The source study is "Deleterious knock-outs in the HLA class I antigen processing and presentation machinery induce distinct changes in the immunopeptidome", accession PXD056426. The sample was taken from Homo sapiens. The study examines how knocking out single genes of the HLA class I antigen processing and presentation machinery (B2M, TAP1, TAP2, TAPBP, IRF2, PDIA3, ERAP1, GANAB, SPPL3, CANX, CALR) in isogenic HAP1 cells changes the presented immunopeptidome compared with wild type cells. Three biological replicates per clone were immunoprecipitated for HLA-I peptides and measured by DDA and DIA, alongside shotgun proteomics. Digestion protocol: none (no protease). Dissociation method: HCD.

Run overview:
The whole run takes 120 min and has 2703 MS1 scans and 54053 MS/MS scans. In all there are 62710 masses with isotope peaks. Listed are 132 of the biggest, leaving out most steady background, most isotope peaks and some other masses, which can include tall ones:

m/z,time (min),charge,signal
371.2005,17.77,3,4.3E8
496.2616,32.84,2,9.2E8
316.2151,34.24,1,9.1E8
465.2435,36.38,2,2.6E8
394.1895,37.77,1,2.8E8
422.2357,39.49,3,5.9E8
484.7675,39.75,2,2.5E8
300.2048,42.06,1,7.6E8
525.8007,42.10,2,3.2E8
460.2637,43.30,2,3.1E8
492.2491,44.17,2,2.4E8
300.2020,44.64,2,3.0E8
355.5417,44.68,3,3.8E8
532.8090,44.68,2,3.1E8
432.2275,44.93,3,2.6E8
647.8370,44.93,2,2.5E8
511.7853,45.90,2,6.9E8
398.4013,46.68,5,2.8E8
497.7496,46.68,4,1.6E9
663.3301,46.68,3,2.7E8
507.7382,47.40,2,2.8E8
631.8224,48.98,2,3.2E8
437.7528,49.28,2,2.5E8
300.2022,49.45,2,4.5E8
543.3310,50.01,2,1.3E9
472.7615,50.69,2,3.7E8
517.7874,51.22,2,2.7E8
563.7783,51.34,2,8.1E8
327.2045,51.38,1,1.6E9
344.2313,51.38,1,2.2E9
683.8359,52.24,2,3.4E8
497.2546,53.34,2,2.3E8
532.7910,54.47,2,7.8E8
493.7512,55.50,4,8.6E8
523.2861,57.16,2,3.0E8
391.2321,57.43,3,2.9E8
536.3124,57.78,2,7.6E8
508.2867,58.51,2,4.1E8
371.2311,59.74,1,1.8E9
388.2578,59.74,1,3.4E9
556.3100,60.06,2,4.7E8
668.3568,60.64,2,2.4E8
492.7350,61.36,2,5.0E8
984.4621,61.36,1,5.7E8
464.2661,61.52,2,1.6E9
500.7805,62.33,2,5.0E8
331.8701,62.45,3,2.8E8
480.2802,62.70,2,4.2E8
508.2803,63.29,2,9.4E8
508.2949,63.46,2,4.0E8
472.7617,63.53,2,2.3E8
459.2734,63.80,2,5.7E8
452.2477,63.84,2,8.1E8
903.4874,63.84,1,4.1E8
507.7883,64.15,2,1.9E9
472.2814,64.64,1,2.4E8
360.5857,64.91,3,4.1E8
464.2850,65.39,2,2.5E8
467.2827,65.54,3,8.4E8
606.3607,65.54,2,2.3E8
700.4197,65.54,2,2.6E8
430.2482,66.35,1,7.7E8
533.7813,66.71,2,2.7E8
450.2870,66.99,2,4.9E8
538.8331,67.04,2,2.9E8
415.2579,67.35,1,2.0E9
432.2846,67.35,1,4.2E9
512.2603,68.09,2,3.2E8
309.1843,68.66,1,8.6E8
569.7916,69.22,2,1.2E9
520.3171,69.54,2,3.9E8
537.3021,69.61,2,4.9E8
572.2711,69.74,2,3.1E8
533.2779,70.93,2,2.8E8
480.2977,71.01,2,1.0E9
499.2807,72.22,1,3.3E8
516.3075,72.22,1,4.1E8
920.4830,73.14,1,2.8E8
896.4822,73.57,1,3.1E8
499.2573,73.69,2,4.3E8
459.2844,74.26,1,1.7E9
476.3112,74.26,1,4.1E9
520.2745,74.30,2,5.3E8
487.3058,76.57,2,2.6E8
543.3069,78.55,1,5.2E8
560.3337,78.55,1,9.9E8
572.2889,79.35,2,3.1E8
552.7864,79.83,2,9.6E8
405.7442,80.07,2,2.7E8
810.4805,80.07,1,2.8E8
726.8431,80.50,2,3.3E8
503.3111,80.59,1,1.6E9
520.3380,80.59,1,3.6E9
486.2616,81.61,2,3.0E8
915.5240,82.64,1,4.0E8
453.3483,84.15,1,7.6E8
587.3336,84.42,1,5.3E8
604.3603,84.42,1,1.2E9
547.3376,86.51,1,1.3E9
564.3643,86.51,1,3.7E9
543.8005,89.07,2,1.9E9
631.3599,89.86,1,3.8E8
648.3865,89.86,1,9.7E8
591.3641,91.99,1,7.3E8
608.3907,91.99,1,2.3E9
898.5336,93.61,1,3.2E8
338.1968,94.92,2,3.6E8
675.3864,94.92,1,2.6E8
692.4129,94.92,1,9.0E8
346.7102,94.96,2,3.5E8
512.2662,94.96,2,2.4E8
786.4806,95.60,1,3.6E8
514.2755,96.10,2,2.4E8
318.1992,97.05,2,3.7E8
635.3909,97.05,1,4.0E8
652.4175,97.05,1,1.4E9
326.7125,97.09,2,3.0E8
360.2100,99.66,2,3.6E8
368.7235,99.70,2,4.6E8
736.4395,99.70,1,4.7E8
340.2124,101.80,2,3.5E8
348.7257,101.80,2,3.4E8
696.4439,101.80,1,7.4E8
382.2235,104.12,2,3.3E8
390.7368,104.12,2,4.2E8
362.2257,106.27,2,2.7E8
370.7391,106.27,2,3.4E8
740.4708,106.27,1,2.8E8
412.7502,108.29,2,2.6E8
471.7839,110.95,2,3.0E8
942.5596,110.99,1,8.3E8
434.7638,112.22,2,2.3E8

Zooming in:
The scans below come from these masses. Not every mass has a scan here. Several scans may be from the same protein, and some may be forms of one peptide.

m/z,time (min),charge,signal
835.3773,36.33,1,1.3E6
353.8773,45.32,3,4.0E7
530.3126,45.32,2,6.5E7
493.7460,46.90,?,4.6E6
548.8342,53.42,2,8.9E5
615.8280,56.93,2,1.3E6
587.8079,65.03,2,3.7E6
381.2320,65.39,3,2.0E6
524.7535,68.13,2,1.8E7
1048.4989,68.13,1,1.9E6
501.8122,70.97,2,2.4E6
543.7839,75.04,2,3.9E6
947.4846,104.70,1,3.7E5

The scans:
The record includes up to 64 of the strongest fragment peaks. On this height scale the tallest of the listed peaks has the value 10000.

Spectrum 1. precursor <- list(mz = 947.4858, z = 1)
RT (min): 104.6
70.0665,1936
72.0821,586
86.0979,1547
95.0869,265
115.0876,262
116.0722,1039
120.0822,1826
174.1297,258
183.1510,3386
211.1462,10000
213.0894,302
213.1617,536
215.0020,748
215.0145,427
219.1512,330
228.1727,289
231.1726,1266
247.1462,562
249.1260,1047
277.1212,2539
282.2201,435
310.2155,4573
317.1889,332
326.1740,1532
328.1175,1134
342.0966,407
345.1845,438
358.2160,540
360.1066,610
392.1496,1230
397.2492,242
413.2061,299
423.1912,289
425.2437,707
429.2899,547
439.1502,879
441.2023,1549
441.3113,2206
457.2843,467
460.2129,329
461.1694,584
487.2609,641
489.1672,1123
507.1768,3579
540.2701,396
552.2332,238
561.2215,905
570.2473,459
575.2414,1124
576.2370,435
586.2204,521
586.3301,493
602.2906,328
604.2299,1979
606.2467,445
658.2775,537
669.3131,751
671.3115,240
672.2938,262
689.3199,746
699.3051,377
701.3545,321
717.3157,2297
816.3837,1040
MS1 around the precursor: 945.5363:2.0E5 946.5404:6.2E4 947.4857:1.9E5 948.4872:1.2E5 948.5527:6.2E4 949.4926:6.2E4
Marked peaks: y2 +VL (231.1726), y4 +PL (441.3113), b2 +FE (277.1212), b3 +D (392.1496), b4 +D (507.1768), b5 +P (604.2299), b6 +L (717.3157), b7 +V (816.3837), y2-H2O (213.1617), b4-H2O (489.1672), b5-H2O (586.2204), b6-H2O (699.3051), a2 (249.1260), a5 (576.2370), a6 (689.3199), PLV internal (310.2155), DPL internal (326.1740), DDP internal (328.1175), EDD-H2O internal (342.0966), EDD internal (360.1066), DPLV internal (425.2437), DDPL internal (441.2023), imm. P (70.0665), imm. V (72.0821), imm. L/I (86.0979), imm. F (120.0822)
First choice: FEDDPLVL (firm)

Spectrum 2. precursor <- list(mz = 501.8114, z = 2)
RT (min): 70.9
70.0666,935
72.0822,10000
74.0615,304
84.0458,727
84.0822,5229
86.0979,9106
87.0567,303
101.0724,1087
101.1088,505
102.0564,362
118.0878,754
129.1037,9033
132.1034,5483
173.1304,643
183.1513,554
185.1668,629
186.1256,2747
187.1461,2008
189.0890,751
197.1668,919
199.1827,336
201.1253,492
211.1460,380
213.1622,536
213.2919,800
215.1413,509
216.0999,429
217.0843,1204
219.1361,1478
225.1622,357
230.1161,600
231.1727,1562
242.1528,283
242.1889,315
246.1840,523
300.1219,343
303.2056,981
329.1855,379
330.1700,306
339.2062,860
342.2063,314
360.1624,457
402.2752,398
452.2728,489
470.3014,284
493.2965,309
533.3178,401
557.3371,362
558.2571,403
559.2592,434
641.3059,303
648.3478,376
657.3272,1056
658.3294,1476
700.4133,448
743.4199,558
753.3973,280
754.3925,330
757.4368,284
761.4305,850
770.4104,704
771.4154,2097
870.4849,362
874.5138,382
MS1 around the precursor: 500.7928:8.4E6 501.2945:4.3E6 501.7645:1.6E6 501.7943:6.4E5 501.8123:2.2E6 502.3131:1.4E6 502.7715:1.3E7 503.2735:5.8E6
Marked peaks: y1 +V (118.0878), y2 +K (246.1840), y3 +G (303.2056), y4 +V (402.2752), y5 +M (533.3178), y6 +D (648.3478), y7 +L (761.4305), y8 +L (874.5138), b2 +KL (242.1889), b4 +LD (470.3014), b6 +MV (700.4133), b7 +G (757.4368), y7-H2O (743.4199), b2-NH3 (225.1622), a1 (101.1088), parent-NH3 2+ (493.2965), LLD internal (342.2063), LDM internal (360.1624), imm. V (72.0822), imm. K-NH3 (84.0822), imm. L/I (86.0979)
First choice: KLLDMVGKV (firm)

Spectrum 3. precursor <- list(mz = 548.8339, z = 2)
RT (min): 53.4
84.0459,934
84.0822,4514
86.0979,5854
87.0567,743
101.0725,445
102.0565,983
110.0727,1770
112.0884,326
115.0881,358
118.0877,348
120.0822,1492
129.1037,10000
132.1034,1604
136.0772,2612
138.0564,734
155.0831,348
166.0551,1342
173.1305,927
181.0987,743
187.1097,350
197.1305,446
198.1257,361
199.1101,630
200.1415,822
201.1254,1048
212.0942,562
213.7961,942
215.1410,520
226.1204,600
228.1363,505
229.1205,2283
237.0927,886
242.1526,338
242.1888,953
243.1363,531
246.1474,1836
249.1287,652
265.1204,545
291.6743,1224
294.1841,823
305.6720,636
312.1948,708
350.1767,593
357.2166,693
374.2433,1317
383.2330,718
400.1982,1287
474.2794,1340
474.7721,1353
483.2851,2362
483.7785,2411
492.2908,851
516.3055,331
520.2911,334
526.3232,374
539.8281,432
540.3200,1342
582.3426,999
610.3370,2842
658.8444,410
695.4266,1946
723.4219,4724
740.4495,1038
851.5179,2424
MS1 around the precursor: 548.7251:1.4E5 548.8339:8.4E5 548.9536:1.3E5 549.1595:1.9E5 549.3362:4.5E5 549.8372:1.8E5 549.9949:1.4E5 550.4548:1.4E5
Marked peaks: y1 +L (132.1034), y2 +N (246.1474), y3 +K (374.2433), b3 +REN (400.1982), b4 2+ +P (249.1287), b5 +I (610.3370), b5 2+ (305.6720), b6 +I (723.4219), b7 +K (851.5179), b8 2+ +N (483.2851), y2-H2O (228.1363), y2-NH3 (229.1205), y3-NH3 (357.2166), b8-H2O 2+ (474.2794), b8-NH3 2+ (474.7721), a5 (582.3426), a6 (695.4266), parent-H2O 2+ (539.8281), parent-NH3 2+ (540.3200), imm. E-H2O (84.0459), imm. K-NH3 (84.0822), imm. L/I (86.0979), imm. N (87.0567), imm. E (102.0565), imm. R-NH3 (112.0884), b8 2+ isotope (483.7785)
First choice: RENPIIKNL (firm)

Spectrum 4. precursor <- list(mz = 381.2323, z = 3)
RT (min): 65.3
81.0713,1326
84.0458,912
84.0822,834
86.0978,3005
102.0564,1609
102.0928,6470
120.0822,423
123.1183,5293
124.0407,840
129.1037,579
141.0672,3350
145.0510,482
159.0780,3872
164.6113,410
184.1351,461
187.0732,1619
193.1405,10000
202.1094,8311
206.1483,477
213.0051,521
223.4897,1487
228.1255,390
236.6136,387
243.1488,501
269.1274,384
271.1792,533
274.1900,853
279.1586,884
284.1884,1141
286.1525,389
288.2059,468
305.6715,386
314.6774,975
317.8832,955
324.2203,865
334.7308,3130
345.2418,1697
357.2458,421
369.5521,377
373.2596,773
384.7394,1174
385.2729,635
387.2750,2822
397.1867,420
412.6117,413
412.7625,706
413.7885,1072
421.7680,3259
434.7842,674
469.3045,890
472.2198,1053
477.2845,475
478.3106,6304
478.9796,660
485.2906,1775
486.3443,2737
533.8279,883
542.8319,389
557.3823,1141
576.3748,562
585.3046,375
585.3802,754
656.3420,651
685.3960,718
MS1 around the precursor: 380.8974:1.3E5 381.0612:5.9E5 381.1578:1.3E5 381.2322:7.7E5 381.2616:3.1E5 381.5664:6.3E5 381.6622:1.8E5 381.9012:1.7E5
Marked peaks: y2 +RL (288.2059), y3 +V (387.2750), y4 +V (486.3443), y5 +A (557.3823), y7 2+ +RL (413.7885), y8 2+ +E (478.3106), y9 2+ +E (542.8319), b2 +GE (187.0732), b4 +ER (472.2198), b4 2+ (236.6136), b5 +L (585.3046), b6 +A (656.3420), y2-NH3 (271.1792), y9-H2O 2+ (533.8279), a2 (159.0780), imm. E-H2O (84.0458), imm. L/I (86.0978), imm. E (102.0564)
First choice: GEERLAVVRL (firm)

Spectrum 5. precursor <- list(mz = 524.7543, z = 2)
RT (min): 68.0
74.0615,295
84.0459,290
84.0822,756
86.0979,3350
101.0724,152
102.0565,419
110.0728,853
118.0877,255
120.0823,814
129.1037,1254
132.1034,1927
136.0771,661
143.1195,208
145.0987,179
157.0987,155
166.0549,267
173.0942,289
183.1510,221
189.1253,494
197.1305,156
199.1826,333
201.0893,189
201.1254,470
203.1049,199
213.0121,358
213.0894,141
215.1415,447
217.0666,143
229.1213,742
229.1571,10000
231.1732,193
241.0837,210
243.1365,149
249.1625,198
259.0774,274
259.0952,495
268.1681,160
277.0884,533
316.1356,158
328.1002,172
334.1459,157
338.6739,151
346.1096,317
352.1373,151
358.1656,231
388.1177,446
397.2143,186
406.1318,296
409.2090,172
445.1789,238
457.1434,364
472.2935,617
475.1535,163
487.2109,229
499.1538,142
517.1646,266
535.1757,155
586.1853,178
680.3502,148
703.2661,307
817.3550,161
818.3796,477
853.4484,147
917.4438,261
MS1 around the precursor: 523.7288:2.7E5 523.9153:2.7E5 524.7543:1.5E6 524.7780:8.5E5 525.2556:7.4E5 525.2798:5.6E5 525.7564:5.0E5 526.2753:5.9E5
Marked peaks: y1 +L (132.1034), y2 +P (229.1571), b2 +VE (229.1213), b3 +E (358.1656), b4 +E (487.2109), b6-H2O (703.2661), a2 (201.1254), VP internal (197.1305), EE-H2O internal (241.0837), EM[Oxidation]-H2O internal (259.0774), EE internal (259.0952), EM[Oxidation] internal (277.0884), M[Oxidation]SV-H2O internal (316.1356), M[Oxidation]SV internal (334.1459), EEM[Oxidation]-H2O internal (388.1177), EEM[Oxidation] internal (406.1318), EEEM[Oxidation] internal (535.1757), imm. E-H2O (84.0459), imm. L/I (86.0979), imm. E (102.0565)
First choice: VEEEM[Oxidation]SVPL (firm)

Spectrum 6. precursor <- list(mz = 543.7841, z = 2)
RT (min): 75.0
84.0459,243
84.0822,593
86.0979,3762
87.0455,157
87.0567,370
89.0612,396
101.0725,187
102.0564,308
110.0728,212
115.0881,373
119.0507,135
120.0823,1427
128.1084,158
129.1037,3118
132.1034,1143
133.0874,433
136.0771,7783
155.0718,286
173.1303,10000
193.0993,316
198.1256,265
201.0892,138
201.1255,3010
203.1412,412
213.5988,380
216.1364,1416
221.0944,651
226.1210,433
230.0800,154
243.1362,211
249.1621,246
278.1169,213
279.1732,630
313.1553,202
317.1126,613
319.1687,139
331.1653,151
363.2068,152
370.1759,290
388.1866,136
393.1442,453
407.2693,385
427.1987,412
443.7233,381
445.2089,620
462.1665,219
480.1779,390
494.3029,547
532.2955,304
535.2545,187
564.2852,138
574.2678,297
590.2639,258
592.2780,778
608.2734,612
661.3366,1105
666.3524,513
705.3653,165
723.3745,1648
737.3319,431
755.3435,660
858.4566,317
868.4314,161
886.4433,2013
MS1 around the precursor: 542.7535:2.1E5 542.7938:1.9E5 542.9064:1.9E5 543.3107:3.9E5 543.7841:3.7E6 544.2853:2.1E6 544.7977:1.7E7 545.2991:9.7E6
Marked peaks: y1 +L (132.1034), y2 +F (279.1732), y3 +K (407.2693), y4 +S (494.3029), y6 +GD (666.3524), y7 +G (723.3745), y8 +Y (886.4433), y8 2+ (443.7233), b2 +SL (201.1255), y7-H2O (705.3653), y8-H2O (868.4314), a2 (173.1303), YG-CO internal (193.0993), SK-H2O internal (198.1256), SK internal (216.1364), YG internal (221.0944), GGD internal (230.0800), YGG internal (278.1169), DSK-H2O internal (313.1553), GGDS internal (317.1126), DSK internal (331.1653), SKF internal (363.2068), GDSK internal (388.1866), YGGD internal (393.1442), imm. K-NH3 (84.0822), imm. L/I (86.0979), imm. F (120.0823), imm. Y (136.0771)
First choice: SLYGGDSKFL (firm)

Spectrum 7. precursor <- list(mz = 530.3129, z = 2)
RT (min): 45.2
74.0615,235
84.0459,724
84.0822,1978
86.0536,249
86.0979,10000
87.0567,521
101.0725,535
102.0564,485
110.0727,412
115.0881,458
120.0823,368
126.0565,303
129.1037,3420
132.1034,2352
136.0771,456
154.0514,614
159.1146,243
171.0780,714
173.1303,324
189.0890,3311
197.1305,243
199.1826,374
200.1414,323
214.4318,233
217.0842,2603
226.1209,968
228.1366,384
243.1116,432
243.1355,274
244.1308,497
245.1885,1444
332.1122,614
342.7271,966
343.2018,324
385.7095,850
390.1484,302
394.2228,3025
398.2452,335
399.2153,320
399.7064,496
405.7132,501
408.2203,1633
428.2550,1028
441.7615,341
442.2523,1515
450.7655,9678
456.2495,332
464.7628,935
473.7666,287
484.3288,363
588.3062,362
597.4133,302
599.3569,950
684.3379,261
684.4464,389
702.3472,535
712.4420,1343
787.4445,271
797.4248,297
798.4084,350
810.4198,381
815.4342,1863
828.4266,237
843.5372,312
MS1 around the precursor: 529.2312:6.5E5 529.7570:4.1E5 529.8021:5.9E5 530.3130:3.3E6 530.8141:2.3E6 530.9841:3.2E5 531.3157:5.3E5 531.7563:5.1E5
Marked peaks: y1 +L (132.1034), y2 +I (245.1885), y7 (843.5372), b2 +SE (217.0842), b3 +D (332.1122), b5 +KK (588.3062), b6 +N (702.3472), b7 +I (815.4342), b7 2+ (408.2203), b8 2+ +I (464.7628), b6-H2O (684.3379), b7-H2O (797.4248), b7-NH3 (798.4084), b7-H2O 2+ (399.2153), b7-NH3 2+ (399.7064), b8-NH3 2+ (456.2495), a2 (189.0890), a7 (787.4445), NI-CO internal (200.1414), NI internal (228.1366), DK internal (244.1308), KKNI internal (484.3288), imm. E-H2O (84.0459), imm. K-NH3 (84.0822), imm. L/I (86.0979), imm. N (87.0567), imm. E (102.0564)
First choice: SEDKKNIIL (firm)

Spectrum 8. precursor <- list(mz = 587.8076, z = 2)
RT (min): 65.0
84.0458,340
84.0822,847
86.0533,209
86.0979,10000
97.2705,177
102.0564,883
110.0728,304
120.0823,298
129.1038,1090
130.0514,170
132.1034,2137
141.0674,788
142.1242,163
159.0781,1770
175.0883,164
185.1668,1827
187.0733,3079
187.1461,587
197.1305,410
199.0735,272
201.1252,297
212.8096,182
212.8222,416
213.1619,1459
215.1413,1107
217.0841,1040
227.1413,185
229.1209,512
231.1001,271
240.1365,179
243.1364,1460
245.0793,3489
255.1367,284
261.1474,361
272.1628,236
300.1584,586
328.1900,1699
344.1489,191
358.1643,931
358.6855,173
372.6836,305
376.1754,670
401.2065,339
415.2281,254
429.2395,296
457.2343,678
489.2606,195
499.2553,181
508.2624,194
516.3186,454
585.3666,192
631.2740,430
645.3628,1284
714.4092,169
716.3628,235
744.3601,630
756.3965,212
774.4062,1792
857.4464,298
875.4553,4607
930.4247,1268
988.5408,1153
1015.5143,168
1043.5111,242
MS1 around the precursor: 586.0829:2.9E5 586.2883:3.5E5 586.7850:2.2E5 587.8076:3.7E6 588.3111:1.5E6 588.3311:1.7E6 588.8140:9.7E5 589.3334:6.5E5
Marked peaks: y1 +L (132.1034), y4 +RDI (516.3186), y5 +E (645.3628), y6 +E (774.4062), y7 +T (875.4553), y8 +I (988.5408), b2 +GE (187.0733), b3 +I (300.1584), b4 +T (401.2065), b8 (930.4247), b9 +I (1043.5111), y6-H2O (756.3965), y7-H2O (857.4464), a2 (159.0781), a3 (272.1628), a9 (1015.5143), IT-CO internal (187.1461), IT-H2O internal (197.1305), DI-CO internal (201.1252), IT internal (215.1413), DI internal (229.1209), TE internal (231.1001), EI internal (243.1364), imm. E-H2O (84.0458), imm. L/I (86.0979), imm. E (102.0564)
First choice: GEITEERDIL (firm)

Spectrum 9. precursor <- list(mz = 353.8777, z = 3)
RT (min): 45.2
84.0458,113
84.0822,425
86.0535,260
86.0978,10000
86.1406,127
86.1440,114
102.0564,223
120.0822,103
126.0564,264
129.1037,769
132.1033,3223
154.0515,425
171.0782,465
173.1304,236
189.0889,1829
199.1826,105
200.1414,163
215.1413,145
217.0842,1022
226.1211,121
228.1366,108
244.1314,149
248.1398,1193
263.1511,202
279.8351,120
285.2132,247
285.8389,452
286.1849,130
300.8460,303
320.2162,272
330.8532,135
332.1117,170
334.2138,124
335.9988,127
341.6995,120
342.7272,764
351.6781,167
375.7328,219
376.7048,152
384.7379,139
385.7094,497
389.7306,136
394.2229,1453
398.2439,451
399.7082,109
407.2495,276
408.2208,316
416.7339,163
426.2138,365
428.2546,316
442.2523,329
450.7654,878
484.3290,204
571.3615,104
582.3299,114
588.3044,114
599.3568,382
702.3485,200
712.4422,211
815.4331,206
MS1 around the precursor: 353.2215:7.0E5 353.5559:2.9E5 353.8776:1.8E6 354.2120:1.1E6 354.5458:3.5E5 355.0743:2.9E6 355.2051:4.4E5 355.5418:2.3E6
Same neutral mass as scan 7, at another charge and at about the same time. Recurring here: scan 7's b2, b3, b5, b6, b7, b7 2+ and y1.
Marked peaks: y1 +L (132.1033), b2 +SE (217.0842), b3 +D (332.1117), b5 +KK (588.3044), b6 +N (702.3485), b6 2+ (351.6781), b7 +I (815.4331), b7 2+ (408.2208), b7-NH3 2+ (399.7082), a2 (189.0889), NI-CO internal (200.1414), NI internal (228.1366), DK internal (244.1314), KKNI internal (484.3290), imm. E-H2O (84.0458), imm. K-NH3 (84.0822), imm. L/I (86.0978), imm. E (102.0564)
First choice: SEDKKNIIL (firm)

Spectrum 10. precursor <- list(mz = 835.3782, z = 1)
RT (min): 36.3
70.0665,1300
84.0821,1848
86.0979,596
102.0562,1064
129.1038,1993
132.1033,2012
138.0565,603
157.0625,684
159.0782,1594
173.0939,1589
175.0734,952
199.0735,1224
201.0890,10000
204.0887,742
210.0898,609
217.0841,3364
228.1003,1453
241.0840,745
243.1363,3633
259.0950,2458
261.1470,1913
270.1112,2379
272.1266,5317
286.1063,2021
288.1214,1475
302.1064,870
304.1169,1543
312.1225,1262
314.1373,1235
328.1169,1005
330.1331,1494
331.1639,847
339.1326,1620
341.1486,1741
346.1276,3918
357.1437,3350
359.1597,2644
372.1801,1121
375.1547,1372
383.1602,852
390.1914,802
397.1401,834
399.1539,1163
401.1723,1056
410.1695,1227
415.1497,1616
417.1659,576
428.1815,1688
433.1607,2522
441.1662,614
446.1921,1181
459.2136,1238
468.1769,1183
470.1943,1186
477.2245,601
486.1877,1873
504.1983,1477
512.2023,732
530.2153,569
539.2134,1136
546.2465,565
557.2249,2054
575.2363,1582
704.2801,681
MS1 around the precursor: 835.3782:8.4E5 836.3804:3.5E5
Marked peaks: y1 +L (132.1033), y2 +E (261.1470), y3 +E (390.1914), y4 +S (477.2245), b2 +AE (201.0890), b3 +A (272.1266), b4 +S (359.1597), b5 +S (446.1921), b6 +E (575.2363), b7 +E (704.2801), y2-H2O (243.1363), y3-H2O (372.1801), y4-H2O (459.2136), y5-H2O (546.2465), b4-H2O (341.1486), b5-H2O (428.1815), b6-H2O (557.2249), a2 (173.0939), a4 (331.1639), EAS-H2O internal (270.1112), SSE-H2O internal (286.1063), EAS internal (288.1214), SSE internal (304.1169), SEE-H2O internal (328.1169), SEE internal (346.1276), EASS internal (375.1547), SSEE internal (433.1607), imm. L/I (86.0979), imm. E (102.0562)
First choice: AEASSEEL (good)

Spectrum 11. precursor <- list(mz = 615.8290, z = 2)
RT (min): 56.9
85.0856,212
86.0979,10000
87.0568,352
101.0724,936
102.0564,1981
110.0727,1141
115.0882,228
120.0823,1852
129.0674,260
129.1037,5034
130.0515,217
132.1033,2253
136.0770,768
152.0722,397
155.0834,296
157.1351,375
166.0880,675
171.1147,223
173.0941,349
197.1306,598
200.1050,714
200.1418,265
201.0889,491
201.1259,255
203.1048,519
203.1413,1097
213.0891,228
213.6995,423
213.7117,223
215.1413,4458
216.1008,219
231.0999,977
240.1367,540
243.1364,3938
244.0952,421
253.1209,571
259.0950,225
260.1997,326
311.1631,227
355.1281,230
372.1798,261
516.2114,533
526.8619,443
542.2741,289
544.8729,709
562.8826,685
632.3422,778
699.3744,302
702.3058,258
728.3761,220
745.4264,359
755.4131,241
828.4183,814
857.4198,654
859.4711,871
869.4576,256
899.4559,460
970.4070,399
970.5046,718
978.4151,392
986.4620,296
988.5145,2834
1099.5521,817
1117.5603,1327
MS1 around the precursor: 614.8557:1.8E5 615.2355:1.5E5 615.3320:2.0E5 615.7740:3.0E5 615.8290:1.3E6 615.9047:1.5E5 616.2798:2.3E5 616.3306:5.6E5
Marked peaks: y1 +L (132.1033), y5 (632.3422), y6 +L (745.4264), y7 +N (859.4711), y8 +E (988.5145), y9 +E (1117.5603), b2 +IE (243.1364), b3 +E (372.1798), b6 +NLR (755.4131), b7 +N (869.4576), b8 +T (970.5046), b9 +E (1099.5521), a2 (215.1413), TE-CO internal (203.1048), TE-H2O internal (213.0891), NT internal (216.1008), TE internal (231.0999), EN internal (244.0952), EE internal (259.0950), imm. L/I (86.0979), imm. N (87.0568), imm. E (102.0564)
First choice: IEENLRNTEL (firm)

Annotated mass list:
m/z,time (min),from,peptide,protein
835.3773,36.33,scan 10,AEASSEEL,SAFB (or a close relative)
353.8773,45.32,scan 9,SEDKKNIIL,CFL1
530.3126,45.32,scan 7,SEDKKNIIL,CFL1
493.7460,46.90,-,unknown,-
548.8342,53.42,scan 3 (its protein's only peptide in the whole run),RENPIIKNL,CLN6 (rests on one peptide)
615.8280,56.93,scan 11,IEENLRNTEL,TANC1
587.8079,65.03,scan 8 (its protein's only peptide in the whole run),GEITEERDIL,CALCOCO1 (rests on one peptide)
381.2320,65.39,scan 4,GEERLAVVRL,PDS5A
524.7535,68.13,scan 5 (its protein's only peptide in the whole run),VEEEM[Oxidation]SVPL,NDUFV1 (rests on one peptide)
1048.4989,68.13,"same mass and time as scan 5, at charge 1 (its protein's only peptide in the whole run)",VEEEM[Oxidation]SVPL,NDUFV1 (rests on one peptide)
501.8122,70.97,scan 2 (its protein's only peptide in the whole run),KLLDMVGKV,RHEB (rests on one peptide)
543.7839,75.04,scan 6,SLYGGDSKFL,VPS35L
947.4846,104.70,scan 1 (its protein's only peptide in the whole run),FEDDPLVL,HTATSF1 (rests on one peptide)